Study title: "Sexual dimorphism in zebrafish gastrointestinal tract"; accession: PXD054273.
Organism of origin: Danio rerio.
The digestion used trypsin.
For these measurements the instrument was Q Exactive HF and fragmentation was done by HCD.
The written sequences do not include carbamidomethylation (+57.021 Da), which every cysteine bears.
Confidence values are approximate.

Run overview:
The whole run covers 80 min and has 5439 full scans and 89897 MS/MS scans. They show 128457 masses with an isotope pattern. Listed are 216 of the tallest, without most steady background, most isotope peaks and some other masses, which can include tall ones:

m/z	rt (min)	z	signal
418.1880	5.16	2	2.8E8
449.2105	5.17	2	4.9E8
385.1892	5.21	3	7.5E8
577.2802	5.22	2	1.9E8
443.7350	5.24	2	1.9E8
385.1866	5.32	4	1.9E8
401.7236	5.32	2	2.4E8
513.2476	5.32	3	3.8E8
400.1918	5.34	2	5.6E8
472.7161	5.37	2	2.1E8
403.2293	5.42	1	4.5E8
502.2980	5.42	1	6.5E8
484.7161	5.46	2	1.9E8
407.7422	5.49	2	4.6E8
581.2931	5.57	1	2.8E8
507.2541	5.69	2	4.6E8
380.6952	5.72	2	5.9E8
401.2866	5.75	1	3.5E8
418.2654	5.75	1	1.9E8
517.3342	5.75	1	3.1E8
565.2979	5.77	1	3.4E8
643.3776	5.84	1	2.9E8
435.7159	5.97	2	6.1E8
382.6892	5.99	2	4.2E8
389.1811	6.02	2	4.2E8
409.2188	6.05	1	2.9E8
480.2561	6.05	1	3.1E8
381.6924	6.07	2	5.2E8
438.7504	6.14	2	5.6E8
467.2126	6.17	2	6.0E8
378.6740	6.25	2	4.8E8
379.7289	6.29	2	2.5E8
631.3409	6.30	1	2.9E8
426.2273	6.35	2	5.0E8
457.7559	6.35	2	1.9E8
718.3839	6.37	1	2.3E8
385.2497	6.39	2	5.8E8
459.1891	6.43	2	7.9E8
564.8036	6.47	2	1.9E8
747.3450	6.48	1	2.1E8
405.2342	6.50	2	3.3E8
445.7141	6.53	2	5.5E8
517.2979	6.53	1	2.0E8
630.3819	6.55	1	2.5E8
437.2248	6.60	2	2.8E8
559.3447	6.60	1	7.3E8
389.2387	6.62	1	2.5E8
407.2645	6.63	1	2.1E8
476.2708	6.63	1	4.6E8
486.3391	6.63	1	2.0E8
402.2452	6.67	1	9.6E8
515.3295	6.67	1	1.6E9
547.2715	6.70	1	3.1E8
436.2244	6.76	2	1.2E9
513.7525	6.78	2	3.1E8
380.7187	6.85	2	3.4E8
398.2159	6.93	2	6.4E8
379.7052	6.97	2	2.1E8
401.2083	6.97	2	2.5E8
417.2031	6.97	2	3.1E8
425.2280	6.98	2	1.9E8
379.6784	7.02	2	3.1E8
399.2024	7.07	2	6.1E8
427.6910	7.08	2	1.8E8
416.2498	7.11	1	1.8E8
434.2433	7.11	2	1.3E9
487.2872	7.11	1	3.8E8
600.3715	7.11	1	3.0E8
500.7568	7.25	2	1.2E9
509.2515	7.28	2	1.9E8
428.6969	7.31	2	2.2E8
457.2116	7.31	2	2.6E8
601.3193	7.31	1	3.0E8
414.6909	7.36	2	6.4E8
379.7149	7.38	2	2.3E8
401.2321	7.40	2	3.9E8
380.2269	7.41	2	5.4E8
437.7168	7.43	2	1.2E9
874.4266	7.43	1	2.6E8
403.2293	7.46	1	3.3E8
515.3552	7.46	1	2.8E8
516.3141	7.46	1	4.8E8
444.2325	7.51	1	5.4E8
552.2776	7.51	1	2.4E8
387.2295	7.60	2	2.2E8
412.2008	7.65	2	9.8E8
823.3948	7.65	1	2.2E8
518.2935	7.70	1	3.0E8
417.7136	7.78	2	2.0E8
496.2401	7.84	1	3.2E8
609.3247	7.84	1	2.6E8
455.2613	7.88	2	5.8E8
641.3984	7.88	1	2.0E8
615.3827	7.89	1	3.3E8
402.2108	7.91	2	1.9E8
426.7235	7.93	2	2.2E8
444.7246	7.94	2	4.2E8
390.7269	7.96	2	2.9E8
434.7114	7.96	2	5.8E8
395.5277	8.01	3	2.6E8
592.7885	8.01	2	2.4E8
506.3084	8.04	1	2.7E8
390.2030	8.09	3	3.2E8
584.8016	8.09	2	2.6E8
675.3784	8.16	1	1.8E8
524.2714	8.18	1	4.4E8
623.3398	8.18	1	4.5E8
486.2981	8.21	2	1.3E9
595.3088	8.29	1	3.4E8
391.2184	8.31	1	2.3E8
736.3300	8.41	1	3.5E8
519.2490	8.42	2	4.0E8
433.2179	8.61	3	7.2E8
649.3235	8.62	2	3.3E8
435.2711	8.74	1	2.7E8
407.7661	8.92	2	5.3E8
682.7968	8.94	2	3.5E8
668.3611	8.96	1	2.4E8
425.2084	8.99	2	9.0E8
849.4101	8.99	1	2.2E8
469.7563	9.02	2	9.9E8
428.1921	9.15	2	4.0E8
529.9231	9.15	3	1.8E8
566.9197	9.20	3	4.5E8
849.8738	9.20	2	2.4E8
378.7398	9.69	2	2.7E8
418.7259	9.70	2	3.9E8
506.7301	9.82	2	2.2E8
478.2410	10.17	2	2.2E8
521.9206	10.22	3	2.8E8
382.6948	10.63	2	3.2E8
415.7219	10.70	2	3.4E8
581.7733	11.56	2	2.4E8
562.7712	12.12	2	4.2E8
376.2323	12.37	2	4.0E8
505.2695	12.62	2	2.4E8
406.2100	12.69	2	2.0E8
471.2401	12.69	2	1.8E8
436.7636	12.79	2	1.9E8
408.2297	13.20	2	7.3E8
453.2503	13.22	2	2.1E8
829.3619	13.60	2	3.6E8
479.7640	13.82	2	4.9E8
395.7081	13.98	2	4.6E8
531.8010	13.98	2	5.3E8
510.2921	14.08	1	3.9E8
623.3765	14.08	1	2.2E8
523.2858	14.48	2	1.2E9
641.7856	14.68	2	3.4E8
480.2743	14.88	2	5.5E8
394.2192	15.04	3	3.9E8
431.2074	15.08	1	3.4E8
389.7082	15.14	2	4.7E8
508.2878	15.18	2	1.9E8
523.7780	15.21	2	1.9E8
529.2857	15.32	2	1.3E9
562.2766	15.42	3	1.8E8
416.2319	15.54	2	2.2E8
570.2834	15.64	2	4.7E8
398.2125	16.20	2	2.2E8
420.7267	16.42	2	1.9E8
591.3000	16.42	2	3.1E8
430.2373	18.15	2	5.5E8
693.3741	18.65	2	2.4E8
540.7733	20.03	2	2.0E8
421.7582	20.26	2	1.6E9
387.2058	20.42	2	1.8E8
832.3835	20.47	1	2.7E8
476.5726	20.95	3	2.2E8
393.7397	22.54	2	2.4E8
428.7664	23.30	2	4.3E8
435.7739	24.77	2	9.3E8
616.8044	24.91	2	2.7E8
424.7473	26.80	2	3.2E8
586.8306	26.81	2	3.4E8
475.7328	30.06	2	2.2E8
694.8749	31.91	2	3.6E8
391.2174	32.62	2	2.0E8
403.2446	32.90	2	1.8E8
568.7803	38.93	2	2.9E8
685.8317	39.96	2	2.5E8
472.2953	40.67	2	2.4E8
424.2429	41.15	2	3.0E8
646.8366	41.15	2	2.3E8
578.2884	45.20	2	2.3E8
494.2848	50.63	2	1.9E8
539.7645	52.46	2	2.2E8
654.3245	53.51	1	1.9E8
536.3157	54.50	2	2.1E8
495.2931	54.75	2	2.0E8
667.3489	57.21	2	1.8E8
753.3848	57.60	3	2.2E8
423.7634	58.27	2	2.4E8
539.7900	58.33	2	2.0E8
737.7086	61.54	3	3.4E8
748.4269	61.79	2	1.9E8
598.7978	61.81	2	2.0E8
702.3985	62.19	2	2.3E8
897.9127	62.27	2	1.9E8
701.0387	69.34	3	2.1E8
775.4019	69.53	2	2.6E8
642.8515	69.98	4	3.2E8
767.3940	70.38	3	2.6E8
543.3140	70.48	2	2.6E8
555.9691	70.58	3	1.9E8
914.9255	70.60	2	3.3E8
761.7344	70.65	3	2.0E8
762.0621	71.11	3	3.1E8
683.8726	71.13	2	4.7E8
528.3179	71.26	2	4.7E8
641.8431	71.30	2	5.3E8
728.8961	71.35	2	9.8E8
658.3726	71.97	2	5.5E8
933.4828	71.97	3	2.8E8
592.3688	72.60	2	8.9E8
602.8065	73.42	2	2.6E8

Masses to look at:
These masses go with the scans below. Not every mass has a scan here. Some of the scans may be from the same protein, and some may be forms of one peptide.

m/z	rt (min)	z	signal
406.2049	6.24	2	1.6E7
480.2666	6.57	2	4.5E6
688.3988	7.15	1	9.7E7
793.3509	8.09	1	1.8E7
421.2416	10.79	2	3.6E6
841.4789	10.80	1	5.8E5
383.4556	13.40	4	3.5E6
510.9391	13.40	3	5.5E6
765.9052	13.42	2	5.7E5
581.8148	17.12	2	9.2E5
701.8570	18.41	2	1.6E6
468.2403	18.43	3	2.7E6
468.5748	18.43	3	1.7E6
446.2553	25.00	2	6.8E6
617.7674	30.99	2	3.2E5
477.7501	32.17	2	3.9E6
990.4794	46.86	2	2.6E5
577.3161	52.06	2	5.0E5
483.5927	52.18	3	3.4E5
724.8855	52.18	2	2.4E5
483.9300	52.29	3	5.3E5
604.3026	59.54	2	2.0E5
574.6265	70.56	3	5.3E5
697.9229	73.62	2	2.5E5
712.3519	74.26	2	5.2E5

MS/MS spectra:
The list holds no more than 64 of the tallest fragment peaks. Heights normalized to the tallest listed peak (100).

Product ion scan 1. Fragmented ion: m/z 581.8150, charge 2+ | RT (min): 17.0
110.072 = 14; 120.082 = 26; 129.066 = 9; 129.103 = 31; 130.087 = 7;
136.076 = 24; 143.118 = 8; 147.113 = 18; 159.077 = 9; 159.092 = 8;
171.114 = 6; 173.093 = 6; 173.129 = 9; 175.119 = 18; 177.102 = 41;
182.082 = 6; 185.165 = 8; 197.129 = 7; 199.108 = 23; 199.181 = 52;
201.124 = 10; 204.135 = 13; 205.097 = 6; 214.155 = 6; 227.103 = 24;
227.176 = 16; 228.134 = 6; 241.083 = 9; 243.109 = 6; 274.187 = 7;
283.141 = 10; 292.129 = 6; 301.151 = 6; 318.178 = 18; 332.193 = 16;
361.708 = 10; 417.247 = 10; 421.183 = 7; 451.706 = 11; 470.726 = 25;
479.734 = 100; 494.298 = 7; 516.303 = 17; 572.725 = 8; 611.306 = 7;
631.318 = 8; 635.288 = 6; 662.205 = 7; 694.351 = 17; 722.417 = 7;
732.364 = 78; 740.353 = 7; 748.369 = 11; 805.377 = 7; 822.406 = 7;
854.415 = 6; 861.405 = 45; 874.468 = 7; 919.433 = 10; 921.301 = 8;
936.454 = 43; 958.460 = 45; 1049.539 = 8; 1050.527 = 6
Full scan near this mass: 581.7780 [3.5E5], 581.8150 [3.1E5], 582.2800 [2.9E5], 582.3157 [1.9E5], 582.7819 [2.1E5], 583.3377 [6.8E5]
Matched peaks: 147.113 -> y(1) +K; 204.135 -> y(2) +G; 318.178 -> y(3) +N; 417.247 -> y(4) +V; 694.351 -> y(6) +NY; 822.406 -> y(7) +Q; 936.454 -> y(8) +N; 1049.539 -> y(9) +L; 227.176 -> b(2) +IL; 129.103 -> y(1)-H2O; 130.087 -> y(1)-NH3; 301.151 -> y(3)-NH3; 919.433 -> y(8)-NH3; 199.181 -> a(2); 136.076 -> imm Y
Best match: ILNQNYVNGK (almost certain)
Source protein: Galactocerebrosidase (galc, Q5SNX7)

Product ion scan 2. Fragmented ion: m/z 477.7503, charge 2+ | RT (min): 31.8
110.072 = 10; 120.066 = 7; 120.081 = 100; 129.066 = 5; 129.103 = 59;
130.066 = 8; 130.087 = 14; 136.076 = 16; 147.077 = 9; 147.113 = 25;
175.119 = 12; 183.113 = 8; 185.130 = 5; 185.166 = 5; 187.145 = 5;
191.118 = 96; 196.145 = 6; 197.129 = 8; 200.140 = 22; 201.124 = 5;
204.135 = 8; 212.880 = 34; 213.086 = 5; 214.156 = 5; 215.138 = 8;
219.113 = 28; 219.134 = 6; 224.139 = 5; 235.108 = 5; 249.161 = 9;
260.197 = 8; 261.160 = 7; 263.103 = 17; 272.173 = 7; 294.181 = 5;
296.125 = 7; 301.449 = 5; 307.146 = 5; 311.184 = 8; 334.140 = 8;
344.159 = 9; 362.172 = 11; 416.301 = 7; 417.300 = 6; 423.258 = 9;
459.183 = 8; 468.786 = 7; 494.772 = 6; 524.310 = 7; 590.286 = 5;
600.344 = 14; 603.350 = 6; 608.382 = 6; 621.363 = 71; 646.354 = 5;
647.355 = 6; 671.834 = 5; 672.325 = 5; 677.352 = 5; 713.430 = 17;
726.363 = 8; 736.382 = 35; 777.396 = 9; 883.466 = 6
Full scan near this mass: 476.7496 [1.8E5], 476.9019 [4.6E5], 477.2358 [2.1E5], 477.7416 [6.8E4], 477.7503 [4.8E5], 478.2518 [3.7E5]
Matched peaks: 147.113 -> y(1) +K; 260.197 -> y(2) +I; 423.258 -> y(3) +Y; 524.310 -> y(4) +T; 621.363 -> y(5) +P; 311.184 -> y(5)++; 736.382 -> y(6) +D; 883.466 -> y(7) +F; 219.113 -> b(2) +AF; 334.140 -> b(3) +D; 129.103 -> y(1)-H2O; 130.087 -> y(1)-NH3; 603.350 -> y(5)-H2O; 191.118 -> a(2); 213.086 -> int DP; 235.108 -> int FD-CO; 263.103 -> int FD; 344.159 -> int PTY-H2O; 362.172 -> int PTY; 120.081 -> imm F; 136.076 -> imm Y
Best match: AFDPTYIK (almost certain)
Source protein: Galactocerebrosidase (galc, Q5SNX7)

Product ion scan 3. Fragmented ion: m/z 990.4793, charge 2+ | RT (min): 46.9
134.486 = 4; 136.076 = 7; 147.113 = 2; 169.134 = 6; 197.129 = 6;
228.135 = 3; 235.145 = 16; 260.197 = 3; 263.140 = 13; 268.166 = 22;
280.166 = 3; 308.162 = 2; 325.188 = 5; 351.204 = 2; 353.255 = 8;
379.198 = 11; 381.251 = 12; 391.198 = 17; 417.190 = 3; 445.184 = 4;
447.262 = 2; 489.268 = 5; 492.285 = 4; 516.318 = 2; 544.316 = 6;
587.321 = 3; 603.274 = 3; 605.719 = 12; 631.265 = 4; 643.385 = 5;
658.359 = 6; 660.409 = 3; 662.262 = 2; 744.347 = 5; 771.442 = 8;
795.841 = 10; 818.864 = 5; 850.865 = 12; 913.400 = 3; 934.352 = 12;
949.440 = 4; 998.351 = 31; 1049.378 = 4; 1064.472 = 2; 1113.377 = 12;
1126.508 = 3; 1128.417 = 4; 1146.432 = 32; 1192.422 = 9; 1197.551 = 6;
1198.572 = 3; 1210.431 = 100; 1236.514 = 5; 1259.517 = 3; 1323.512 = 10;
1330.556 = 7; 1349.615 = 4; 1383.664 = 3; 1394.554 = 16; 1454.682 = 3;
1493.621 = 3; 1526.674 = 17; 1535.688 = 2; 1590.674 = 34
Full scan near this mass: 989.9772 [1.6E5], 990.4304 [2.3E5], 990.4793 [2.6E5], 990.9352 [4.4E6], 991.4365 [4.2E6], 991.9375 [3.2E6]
Matched peaks: 913.400 -> y(8); 1126.508 -> y(10) +NV; 1197.551 -> y(11) +A; 1383.664 -> y(13) +SV; 1454.682 -> y(14) +A; 136.076 -> imm Y
Best match: VNDPVASVANVSNADYSTR selected as M+1 (more likely than not)
Source protein: Stomatin (EPB72)-like 3b (stoml3b, A0A8M1N5I9), if the peptide is right

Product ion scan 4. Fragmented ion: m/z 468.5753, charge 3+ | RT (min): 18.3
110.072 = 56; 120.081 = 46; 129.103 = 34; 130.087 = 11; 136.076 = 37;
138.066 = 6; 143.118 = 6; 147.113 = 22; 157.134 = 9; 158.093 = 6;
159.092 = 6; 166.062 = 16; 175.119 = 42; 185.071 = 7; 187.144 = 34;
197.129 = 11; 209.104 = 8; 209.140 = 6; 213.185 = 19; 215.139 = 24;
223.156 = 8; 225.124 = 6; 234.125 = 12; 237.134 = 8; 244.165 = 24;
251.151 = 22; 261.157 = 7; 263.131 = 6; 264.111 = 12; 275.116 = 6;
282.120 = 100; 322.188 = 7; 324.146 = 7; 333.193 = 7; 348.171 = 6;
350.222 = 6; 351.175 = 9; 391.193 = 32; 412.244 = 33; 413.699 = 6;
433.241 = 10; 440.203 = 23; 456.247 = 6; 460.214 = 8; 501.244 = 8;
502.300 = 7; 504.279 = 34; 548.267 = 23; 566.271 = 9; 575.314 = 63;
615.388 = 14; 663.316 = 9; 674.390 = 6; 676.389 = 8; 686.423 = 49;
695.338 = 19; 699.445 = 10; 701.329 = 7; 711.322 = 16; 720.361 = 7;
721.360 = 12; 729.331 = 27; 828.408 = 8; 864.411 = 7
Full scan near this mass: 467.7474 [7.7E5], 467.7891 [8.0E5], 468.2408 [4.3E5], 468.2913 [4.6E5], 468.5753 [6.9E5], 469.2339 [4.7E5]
Matched peaks: 175.119 -> y(1) +R; 391.193 -> y(3) +TD; 504.279 -> y(4) +L; 575.314 -> y(5) +A; 674.390 -> y(6) +V; 566.271 -> b(6); 729.331 -> b(7) +Y; 828.408 -> b(8) +V; 158.093 -> y(1)-NH3; 348.171 -> b(3)-NH3; 548.267 -> b(6)-H2O; 711.322 -> b(7)-H2O; 110.072 -> imm H; 136.076 -> imm Y
Best match: LNHGGSYVALTDR selected as M+1 (highly likely)
Source protein: Galactocerebrosidase (galc, Q5SNX7)

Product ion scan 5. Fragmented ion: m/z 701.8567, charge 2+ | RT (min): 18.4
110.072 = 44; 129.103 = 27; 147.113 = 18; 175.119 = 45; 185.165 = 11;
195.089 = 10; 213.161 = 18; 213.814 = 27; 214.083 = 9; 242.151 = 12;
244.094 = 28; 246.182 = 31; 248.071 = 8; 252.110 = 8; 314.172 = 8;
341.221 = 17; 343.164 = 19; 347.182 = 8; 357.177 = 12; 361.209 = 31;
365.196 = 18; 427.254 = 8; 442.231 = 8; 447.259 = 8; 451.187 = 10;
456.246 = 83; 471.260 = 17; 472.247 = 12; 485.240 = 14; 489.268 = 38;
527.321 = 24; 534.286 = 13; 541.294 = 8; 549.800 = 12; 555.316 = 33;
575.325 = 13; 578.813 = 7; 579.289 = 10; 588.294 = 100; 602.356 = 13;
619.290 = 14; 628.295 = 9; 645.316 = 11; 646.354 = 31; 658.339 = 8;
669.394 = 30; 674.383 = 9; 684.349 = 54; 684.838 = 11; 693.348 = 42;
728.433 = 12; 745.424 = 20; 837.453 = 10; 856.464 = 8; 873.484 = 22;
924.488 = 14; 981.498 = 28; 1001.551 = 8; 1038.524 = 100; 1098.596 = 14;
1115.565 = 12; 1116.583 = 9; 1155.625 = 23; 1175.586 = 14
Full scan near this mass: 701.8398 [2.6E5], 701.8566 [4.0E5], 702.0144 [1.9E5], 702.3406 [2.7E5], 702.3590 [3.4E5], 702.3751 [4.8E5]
Matched peaks: 175.119 -> y(1) +R; 575.325 -> y(5); 674.383 -> y(6) +V; 837.453 -> y(7) +Y; 924.488 -> y(8) +S; 981.498 -> y(9) +G; 1038.524 -> y(10) +G; 1175.586 -> y(11) +H; 588.294 -> y(11)++; 645.316 -> y(12)++ +N; 365.196 -> b(3) +LNH; 579.289 -> y(11)-H2O++; 347.182 -> b(3)-H2O; 693.348 -> precursor-NH3++; 252.110 -> int HGG; 447.259 -> int YVAL; 110.072 -> imm H
Best match: LNHGGSYVALTDR (almost certain)
Source protein: Galactocerebrosidase (galc, Q5SNX7)

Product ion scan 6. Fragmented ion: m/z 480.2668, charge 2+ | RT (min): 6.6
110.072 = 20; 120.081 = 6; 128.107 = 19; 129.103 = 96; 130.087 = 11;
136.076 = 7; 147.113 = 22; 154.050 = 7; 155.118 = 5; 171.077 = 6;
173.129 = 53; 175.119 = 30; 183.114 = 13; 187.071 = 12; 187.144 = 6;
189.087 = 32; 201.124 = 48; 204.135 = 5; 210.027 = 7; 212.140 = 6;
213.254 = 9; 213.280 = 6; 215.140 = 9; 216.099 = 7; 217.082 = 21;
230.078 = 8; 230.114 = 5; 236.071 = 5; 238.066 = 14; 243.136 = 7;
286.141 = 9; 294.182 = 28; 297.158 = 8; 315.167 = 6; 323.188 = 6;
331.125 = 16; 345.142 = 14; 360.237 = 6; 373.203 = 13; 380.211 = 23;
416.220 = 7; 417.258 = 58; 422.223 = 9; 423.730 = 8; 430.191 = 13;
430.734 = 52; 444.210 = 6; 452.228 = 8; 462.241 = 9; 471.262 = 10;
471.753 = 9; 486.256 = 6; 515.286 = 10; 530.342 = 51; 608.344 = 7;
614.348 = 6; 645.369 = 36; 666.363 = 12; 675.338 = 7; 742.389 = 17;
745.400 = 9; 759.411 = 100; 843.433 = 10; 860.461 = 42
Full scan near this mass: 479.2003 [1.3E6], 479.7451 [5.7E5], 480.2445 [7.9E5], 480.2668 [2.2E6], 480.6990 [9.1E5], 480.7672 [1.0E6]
Matched peaks: 175.119 -> y(1) +R; 360.237 -> y(3) +GK; 417.258 -> y(4) +G; 530.342 -> y(5) +I; 645.369 -> y(6) +D; 323.188 -> y(6)++; 759.411 -> y(7) +N; 380.211 -> y(7)++; 860.461 -> y(8) +T; 430.734 -> y(8)++; 201.124 -> b(2) +VT; 315.167 -> b(3) +N; 430.191 -> b(4) +D; 742.389 -> y(7)-NH3; 843.433 -> y(8)-NH3; 422.223 -> y(8)-NH3++; 183.114 -> b(2)-H2O; 297.158 -> b(3)-H2O; 173.129 -> a(2); 471.262 -> precursor-H2O++; 471.753 -> precursor-NH3++; 216.099 -> int TN; 230.078 -> int ND; 286.141 -> int DIG; 331.125 -> int TND; 444.210 -> int TNDI
Best match: VTNDIGGKR (almost certain)
Source protein: Galactocerebrosidase (galc, Q5SNX7)

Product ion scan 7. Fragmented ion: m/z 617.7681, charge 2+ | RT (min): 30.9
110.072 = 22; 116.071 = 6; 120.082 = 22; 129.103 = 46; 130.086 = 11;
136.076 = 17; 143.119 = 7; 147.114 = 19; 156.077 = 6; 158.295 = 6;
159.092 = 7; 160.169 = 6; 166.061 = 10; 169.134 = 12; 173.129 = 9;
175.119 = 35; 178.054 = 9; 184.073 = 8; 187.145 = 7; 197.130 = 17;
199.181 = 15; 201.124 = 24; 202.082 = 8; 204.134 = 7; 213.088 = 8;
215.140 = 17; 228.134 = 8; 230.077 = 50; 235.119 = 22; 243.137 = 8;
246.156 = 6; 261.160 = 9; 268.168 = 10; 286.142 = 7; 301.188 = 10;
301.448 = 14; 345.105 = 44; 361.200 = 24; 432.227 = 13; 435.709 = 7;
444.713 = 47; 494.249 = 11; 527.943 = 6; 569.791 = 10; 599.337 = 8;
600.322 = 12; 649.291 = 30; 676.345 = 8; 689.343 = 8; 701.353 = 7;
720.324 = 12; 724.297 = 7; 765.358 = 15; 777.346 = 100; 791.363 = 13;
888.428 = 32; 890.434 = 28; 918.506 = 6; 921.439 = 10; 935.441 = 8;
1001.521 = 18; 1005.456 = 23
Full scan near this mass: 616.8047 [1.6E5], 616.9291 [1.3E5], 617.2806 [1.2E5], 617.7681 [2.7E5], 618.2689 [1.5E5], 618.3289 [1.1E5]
Matched peaks: 175.119 -> y(1) +R; 246.156 -> y(2) +A; 649.291 -> y(5) +GCW; 720.324 -> y(6) +A; 777.346 -> y(7) +G; 890.434 -> y(8) +I; 1005.456 -> y(9) +D; 230.077 -> b(2) +ND; 345.105 -> b(3) +D; 202.082 -> a(2); 286.142 -> int DIG; 159.092 -> imm W
Best match: NDDIGAGCWAR (almost certain)
Source protein: Galactocerebrosidase (galc, Q5SNX7)

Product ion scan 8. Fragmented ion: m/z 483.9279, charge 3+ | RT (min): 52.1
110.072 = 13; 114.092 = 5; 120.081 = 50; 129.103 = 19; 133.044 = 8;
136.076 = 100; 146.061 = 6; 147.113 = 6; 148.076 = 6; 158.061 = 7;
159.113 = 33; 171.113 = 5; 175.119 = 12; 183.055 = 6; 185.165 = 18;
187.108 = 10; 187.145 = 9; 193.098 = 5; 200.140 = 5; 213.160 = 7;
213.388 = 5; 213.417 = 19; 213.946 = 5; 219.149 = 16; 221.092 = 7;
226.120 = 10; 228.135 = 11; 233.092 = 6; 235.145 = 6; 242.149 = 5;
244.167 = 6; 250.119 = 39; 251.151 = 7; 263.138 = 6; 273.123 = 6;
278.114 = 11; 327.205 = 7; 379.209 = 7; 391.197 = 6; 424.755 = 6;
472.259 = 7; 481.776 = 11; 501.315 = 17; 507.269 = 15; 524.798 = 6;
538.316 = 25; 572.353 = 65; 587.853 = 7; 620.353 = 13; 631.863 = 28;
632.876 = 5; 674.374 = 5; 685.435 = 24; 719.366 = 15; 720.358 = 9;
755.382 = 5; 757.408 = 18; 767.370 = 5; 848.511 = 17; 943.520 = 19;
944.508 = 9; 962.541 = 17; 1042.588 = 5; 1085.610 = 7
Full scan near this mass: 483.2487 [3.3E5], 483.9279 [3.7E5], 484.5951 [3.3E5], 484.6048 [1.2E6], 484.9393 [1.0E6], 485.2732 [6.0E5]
Matched peaks: 175.119 -> y(1) +R; 507.269 -> y(4) +FGQ; 620.353 -> y(5) +L; 757.408 -> y(6) +H; 379.209 -> y(6)++; 943.520 -> y(8) +SV; 472.259 -> y(8)++; 1042.588 -> y(9) +V; 221.092 -> b(2) +YG; 193.098 -> a(2); 110.072 -> imm H; 120.081 -> imm F; 136.076 -> imm Y
Best match: YGSVVSVHLFGQR selected as M+1 (highly likely)
Source protein: Cyp2j25 protein (cyp2p6, Q803J0)

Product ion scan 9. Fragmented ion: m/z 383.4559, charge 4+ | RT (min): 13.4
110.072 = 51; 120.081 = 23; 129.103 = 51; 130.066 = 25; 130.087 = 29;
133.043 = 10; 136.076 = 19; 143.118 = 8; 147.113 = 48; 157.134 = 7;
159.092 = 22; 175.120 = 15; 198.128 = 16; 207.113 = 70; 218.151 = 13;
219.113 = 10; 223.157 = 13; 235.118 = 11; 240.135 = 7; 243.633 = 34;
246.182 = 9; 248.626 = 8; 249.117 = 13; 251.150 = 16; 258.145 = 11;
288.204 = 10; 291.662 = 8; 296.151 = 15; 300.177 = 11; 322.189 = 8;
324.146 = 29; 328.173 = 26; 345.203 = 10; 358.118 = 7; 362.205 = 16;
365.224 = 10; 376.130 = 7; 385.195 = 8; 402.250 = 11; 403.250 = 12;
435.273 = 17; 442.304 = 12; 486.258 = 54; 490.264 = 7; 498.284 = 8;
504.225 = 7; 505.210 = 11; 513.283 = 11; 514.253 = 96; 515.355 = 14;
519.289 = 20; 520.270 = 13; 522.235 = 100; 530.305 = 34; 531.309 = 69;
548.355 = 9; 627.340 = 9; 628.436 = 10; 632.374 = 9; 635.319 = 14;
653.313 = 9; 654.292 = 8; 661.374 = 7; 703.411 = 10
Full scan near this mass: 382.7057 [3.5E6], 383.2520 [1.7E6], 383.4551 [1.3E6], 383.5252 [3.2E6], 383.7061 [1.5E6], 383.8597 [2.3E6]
Matched peaks: 147.113 -> y(1) +K; 519.289 -> y(4) +TDR; 632.374 -> y(5) +L; 703.411 -> y(6) +A; 129.103 -> y(1)-H2O; 130.087 -> y(1)-NH3; 110.072 -> imm H; 136.076 -> imm Y
Best match: LNHGGSYVALTDRK (highly likely)
Source protein: Galactocerebrosidase (galc, Q5SNX7)
Further peaks fit a co-eluting peptide: HLAILAK/2 at m/z 383.25, with 218.151 -> y(2); 251.150 -> b(2); 322.189 -> b(3); 435.273 -> b(4); 515.355 -> y(5); 548.355 -> b(5); 628.436 -> y(6)

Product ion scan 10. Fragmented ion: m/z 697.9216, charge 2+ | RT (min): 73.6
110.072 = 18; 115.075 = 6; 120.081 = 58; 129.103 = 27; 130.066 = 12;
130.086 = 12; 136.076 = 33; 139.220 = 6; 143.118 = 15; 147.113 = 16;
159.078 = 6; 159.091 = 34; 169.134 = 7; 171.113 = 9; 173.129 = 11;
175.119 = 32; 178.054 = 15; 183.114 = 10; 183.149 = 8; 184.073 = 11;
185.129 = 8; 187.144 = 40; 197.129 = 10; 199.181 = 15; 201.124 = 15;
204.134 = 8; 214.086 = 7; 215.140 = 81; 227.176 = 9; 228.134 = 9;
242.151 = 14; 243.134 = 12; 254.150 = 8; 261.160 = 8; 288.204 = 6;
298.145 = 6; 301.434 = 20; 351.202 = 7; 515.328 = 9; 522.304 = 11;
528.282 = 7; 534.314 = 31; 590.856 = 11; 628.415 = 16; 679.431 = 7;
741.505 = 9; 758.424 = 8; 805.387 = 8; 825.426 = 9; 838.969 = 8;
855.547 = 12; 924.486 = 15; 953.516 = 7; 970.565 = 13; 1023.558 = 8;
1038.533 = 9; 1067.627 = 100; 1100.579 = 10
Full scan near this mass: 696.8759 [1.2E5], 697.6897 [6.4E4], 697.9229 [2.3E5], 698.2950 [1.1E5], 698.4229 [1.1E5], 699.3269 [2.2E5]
Matched peaks: 175.119 -> y(1) +R; 288.204 -> y(2) +L; 515.328 -> y(4) +QV; 628.415 -> y(5) +L; 741.505 -> y(6) +I; 855.547 -> y(7) +N; 970.565 -> y(8) +D; 1067.627 -> y(9) +P; 534.314 -> y(9)++; 590.856 -> y(10)++ +L; 215.140 -> b(2) +TL; 197.129 -> b(2)-H2O; 187.144 -> a(2)
Best match: TLLPDNILQVLR (almost certain)
Source protein: Neurobeachin-like protein 2 (nbeal1, A0A0R4IDF6)

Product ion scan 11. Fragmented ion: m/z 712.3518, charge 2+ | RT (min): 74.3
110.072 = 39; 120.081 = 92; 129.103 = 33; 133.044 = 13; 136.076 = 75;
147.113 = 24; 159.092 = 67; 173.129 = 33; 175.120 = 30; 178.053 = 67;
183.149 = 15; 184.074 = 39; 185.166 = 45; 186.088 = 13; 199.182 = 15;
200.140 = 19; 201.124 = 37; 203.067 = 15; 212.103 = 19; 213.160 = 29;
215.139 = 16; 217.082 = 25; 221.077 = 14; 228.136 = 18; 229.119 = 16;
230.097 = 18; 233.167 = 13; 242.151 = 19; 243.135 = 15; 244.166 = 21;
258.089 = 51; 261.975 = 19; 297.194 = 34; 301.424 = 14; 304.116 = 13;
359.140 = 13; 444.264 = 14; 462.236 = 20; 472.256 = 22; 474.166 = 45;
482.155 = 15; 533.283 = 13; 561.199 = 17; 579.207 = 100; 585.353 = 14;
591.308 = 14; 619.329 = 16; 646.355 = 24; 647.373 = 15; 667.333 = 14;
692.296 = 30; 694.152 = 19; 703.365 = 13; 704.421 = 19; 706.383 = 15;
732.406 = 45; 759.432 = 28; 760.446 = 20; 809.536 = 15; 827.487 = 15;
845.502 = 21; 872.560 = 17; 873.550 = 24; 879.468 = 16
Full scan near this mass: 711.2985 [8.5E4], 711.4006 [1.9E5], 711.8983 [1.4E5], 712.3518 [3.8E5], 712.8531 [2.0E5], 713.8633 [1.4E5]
Matched peaks: 221.077 -> y(2) +DS; 482.155 -> y(4) +CT; 579.207 -> y(5) +P; 692.296 -> y(6) +I; 212.103 -> b(3) +GPG; 472.256 -> b(5) +IF; 619.329 -> b(6) +F; 732.406 -> b(7) +I; 845.502 -> b(8) +I; 203.067 -> y(2)-H2O; 304.116 -> y(3)-H2O; 561.199 -> y(5)-H2O; 827.487 -> b(8)-H2O; 444.264 -> a(5); 359.140 -> int PCT; 474.166 -> int PCTD; 120.081 -> imm F; 133.044 -> imm C(cam)
Best match: GPGIFFIIPCTDS (more likely than not); alternatively GPGLFFILPCTDS (less likely)
The sequence fits with Ile and with Leu.
Source protein: Stomatin (EPB72)-like 3b (stoml3b, A0A8M1N5I9)

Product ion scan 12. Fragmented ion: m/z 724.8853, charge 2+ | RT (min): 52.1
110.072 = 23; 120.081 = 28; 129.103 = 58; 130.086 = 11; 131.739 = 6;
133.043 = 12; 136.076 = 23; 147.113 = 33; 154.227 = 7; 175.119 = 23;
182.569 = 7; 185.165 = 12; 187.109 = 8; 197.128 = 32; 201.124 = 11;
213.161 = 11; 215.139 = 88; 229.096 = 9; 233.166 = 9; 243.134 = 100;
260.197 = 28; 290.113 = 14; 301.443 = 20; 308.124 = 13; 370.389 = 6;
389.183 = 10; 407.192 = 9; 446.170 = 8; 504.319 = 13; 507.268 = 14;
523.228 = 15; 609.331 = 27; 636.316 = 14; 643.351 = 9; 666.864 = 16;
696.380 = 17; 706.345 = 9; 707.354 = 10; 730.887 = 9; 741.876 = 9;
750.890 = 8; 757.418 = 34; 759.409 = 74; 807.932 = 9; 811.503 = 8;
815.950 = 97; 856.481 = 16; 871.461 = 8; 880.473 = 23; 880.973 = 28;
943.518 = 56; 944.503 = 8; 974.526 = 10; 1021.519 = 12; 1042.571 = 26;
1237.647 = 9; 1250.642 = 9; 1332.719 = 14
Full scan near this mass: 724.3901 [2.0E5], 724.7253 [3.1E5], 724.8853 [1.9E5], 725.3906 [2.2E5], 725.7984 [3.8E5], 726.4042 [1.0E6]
Matched peaks: 175.119 -> y(1) +R; 507.268 -> y(4) +FGQ; 757.418 -> y(6) +HL; 856.481 -> y(7) +V; 943.518 -> y(8) +S; 1042.571 -> y(9) +V; 643.351 -> y(12)++ +GSV; 308.124 -> b(3) +YGS; 407.192 -> b(4) +V; 290.113 -> b(3)-H2O; 389.183 -> b(4)-H2O; 110.072 -> imm H; 120.081 -> imm F; 136.076 -> imm Y
Best match: YGSVVSVHLFGQR (almost certain)
Source protein: Cyp2j25 protein (cyp2p6, Q803J0)

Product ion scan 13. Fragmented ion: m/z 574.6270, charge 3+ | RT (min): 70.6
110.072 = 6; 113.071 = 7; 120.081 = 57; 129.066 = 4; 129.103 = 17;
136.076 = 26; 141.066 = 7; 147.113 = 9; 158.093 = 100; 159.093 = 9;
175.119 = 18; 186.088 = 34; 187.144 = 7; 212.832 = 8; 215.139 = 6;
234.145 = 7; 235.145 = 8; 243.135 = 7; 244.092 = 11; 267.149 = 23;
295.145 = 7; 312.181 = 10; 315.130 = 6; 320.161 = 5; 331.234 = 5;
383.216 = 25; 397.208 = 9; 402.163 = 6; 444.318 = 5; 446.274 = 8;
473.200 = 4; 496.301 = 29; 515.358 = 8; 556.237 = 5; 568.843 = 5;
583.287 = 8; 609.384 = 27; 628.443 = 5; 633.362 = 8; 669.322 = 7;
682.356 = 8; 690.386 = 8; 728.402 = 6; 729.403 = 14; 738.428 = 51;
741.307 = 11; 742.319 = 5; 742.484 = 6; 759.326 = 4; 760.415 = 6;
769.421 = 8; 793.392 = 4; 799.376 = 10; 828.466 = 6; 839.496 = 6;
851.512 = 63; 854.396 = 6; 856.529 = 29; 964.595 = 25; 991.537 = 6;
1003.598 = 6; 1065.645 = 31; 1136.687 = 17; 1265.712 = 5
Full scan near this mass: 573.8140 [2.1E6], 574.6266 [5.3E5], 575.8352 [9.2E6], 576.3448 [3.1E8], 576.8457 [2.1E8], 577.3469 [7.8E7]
Matched peaks: 147.113 -> y(1) +K; 234.145 -> y(2) +S; 397.208 -> y(3) +Y; 583.287 -> y(4) +W; 682.356 -> y(5) +V; 799.376 -> b(8); 129.103 -> y(1)-H2O; 793.392 -> y(6)-NH3; 110.072 -> imm H; 120.081 -> imm F; 136.076 -> imm Y; 159.093 -> imm W
Best match: GSFAHLADLQVWYSK (highly likely)
Source protein: Galactocerebrosidase (galc, Q5SNX7)

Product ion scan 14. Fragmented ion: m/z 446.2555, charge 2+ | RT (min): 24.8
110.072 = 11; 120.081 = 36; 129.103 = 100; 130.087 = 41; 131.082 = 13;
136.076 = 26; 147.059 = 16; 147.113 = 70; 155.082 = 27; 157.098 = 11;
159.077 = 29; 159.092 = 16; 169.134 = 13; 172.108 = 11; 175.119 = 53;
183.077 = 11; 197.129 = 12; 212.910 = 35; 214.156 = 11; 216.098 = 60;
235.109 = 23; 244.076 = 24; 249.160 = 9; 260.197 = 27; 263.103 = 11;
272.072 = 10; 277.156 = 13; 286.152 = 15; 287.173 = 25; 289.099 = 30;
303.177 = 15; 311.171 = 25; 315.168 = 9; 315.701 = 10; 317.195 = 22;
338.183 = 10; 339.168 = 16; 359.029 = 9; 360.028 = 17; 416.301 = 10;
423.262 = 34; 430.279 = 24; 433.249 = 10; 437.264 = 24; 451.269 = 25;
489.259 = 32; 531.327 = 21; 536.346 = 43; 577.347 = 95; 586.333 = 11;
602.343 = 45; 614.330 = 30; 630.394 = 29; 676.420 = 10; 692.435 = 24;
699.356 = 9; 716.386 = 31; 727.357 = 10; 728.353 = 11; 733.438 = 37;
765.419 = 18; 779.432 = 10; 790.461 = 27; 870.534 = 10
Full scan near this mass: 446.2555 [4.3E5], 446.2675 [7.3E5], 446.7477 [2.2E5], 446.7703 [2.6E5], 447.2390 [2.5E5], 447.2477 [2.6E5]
Matched peaks: 175.119 -> y(1) +R; 317.195 -> y(3) +AA; 430.279 -> y(4) +L; 577.347 -> y(5) +F; 676.420 -> y(6) +V; 733.438 -> y(7) +G; 790.461 -> y(8) +G; 159.077 -> b(2) +TG; 216.098 -> b(3) +G; 315.168 -> b(4) +V; 131.082 -> a(2); 287.173 -> a(4); 120.081 -> imm F
Best match: TGGVFLAAR (more likely than not); alternatively TGGVFIAAR (less likely)
The sequence fits with Ile and with Leu.
Source protein: Galactocerebrosidase (galc, Q5SNX7)

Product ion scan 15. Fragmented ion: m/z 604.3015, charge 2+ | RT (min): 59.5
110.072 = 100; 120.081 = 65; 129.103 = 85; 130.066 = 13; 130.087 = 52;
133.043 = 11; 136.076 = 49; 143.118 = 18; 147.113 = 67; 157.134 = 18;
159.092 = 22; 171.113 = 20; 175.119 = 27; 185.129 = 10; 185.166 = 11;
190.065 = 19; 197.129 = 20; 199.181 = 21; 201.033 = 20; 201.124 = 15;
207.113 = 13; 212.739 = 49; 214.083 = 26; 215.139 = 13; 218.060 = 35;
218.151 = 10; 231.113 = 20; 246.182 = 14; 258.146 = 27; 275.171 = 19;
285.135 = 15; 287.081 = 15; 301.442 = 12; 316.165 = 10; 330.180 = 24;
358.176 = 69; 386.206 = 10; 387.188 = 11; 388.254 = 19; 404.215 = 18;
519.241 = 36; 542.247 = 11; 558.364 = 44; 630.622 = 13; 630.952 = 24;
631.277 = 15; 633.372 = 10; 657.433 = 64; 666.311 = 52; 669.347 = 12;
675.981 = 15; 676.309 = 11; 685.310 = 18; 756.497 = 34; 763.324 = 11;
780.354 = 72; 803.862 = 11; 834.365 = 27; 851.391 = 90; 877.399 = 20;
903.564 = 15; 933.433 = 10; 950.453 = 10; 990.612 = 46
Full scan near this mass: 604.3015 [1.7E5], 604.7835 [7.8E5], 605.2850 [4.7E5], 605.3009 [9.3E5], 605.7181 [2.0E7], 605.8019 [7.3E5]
Matched peaks: none made
Best match: none found
Part of the spectrum fits: GCSFVVGLIQK/2 at m/z 604.33, with 147.113 -> y(1); 218.060 -> b(2); 275.171 -> y(2); 388.254 -> y(3); 558.364 -> y(5); 657.433 -> y(6); 756.497 -> y(7); 903.564 -> y(8)

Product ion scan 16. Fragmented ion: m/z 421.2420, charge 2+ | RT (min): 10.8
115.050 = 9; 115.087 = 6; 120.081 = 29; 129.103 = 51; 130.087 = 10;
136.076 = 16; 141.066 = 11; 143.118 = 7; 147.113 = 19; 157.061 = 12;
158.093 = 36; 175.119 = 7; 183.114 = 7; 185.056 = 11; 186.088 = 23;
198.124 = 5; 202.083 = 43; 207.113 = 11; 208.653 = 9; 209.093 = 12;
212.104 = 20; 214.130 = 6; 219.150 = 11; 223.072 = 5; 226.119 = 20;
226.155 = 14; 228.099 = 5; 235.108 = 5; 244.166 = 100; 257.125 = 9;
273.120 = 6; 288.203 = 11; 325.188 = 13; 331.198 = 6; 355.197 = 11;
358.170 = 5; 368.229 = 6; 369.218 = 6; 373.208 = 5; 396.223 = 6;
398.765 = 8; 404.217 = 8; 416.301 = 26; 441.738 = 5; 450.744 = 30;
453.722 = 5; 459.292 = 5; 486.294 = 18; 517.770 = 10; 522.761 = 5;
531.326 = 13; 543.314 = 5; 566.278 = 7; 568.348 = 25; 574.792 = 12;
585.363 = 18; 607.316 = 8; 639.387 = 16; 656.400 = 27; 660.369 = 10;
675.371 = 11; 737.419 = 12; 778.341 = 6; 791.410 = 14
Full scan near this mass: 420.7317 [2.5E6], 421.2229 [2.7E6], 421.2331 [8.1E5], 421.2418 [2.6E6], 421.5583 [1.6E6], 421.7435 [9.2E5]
Matched peaks: 147.113 -> y(1) +K; 244.166 -> y(2) +P; 373.208 -> y(3) +E; 486.294 -> y(4) +L; 585.363 -> y(5) +V; 656.400 -> y(6) +A; 186.088 -> b(2) +NA; 257.125 -> b(3) +A; 129.103 -> y(1)-H2O; 130.087 -> y(1)-NH3; 226.155 -> y(2)-H2O; 355.197 -> y(3)-H2O; 158.093 -> a(2)
Best match: NAAVLEPK (almost certain)
Source protein: Galactocerebrosidase (galc, Q5SNX7)

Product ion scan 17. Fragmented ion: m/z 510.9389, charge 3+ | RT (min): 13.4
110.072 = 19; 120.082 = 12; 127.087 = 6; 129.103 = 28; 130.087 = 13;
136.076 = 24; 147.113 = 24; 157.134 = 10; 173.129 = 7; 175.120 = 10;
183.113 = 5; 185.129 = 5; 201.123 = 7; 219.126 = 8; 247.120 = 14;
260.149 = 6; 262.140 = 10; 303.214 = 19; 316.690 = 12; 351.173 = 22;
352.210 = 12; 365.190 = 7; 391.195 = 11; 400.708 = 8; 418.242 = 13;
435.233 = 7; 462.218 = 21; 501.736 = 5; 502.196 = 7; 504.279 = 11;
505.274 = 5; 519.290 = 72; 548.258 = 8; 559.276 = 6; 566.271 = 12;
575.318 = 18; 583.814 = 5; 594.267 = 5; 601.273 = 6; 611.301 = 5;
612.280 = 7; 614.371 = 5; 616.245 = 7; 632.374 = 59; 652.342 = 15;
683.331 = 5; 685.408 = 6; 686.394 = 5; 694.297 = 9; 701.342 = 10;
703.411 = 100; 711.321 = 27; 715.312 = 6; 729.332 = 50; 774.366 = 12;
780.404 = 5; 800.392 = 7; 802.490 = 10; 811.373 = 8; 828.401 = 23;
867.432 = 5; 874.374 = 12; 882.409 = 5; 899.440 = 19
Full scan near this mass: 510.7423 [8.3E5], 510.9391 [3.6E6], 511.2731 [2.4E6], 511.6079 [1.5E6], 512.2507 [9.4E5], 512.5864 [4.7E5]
Same neutral mass as scan 9, at another charge and at about the same time. Recurring here: scan 9's y(1), y(4), y(5) and y(6).
Matched peaks: 147.113 -> y(1) +K; 303.214 -> y(2) +R; 418.242 -> y(3) +D; 519.290 -> y(4) +T; 260.149 -> y(4)++; 632.374 -> y(5) +L; 316.690 -> y(5)++; 703.411 -> y(6) +A; 352.210 -> y(6)++; 583.814 -> y(11)++; 652.342 -> y(12)++ +H; 435.233 -> y(12)+++; 365.190 -> b(3) +LNH; 566.271 -> b(6) +GGS; 729.332 -> b(7) +Y; 828.401 -> b(8) +V; 899.440 -> b(9) +A; 129.103 -> y(1)-H2O; 130.087 -> y(1)-NH3; 685.408 -> y(6)-H2O; 548.258 -> b(6)-H2O; 711.321 -> b(7)-H2O; 811.373 -> b(8)-NH3; 882.409 -> b(9)-NH3; 701.342 -> a(7); 157.134 -> int AL-CO; 185.129 -> int AL; 110.072 -> imm H; 136.076 -> imm Y
Best match: LNHGGSYVALTDRK (almost certain)
Source protein: Galactocerebrosidase (galc, Q5SNX7)

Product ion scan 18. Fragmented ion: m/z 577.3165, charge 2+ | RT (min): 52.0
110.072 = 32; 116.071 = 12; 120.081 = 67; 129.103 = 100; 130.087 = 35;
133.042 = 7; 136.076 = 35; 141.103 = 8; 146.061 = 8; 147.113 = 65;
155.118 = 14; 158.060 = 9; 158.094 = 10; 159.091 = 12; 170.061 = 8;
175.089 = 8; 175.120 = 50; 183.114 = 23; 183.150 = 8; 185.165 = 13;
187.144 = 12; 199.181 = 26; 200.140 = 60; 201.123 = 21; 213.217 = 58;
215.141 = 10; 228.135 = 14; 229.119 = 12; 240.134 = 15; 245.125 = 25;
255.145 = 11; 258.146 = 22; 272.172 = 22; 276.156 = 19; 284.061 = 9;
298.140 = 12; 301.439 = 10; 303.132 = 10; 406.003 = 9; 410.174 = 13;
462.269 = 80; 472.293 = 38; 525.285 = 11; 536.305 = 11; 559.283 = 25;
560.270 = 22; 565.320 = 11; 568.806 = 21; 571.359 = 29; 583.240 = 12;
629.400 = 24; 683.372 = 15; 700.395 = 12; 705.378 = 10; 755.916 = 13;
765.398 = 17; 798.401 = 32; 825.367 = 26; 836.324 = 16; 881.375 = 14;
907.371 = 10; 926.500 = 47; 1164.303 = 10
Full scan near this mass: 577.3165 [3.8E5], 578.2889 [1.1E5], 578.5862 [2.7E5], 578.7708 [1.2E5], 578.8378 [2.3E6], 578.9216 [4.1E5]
Matched peaks: 147.113 -> y(1) +K; 276.156 -> y(2) +E; 536.305 -> y(4) +FI; 683.372 -> y(5) +F; 798.401 -> y(6) +D; 926.500 -> y(7) +K; 228.135 -> b(2) +NL; 765.398 -> b(6); 129.103 -> y(1)-H2O; 130.087 -> y(1)-NH3; 258.146 -> y(2)-H2O; 200.140 -> a(2); 568.806 -> precursor-NH3++; 410.174 -> int DFF; 120.081 -> imm F
Best match: NLKDFFIEK (almost certain)
Source protein: Transmembrane emp24 domain-containing protein 11 (si:ch211-255i20.3, A0AA52L0I9)

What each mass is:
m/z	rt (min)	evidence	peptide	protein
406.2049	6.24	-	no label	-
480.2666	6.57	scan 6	VTNDIGGKR	galc
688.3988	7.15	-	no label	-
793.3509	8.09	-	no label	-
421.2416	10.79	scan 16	NAAVLEPK	galc
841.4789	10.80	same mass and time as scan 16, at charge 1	NAAVLEPK	galc
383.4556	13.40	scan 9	LNHGGSYVALTDRK	galc
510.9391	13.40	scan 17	LNHGGSYVALTDRK	galc
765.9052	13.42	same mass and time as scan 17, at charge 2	LNHGGSYVALTDRK	galc
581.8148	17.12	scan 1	ILNQNYVNGK	galc
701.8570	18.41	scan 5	LNHGGSYVALTDR	galc
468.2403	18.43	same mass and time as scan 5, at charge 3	LNHGGSYVALTDR	galc
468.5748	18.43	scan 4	LNHGGSYVALTDR selected as M+1	galc
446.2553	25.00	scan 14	TGGVFLAAR (I or L uncertain)	galc
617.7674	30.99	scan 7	NDDIGAGCWAR	galc
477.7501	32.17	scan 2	AFDPTYIK	galc
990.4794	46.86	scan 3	VNDPVASVANVSNADYSTR selected as M+1 (uncertain)	stoml3b, if the peptide is right
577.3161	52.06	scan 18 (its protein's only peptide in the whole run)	NLKDFFIEK	si:ch211-255i20.3 (rests on one peptide)
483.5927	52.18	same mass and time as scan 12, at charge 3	YGSVVSVHLFGQR	cyp2p6
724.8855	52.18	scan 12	YGSVVSVHLFGQR	cyp2p6
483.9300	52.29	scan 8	YGSVVSVHLFGQR selected as M+1	cyp2p6
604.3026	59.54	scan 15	no label	-
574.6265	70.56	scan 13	GSFAHLADLQVWYSK	galc
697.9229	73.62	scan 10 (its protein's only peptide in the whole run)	TLLPDNILQVLR	nbeal1 (rests on one peptide)
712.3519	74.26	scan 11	GPGIFFIIPCTDS (I or L uncertain)	stoml3b

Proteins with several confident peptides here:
- Scans 1, 2, 4, 5, 6, 7, 9, 13, 14, 16 and 17: 9 peptides of Galactocerebrosidase (galc, Q5SNX7). These scans cover residues 178-185, 257-277, 341-354, 392-406, 549-557, 583-591 and 629-636 of its 660 residues.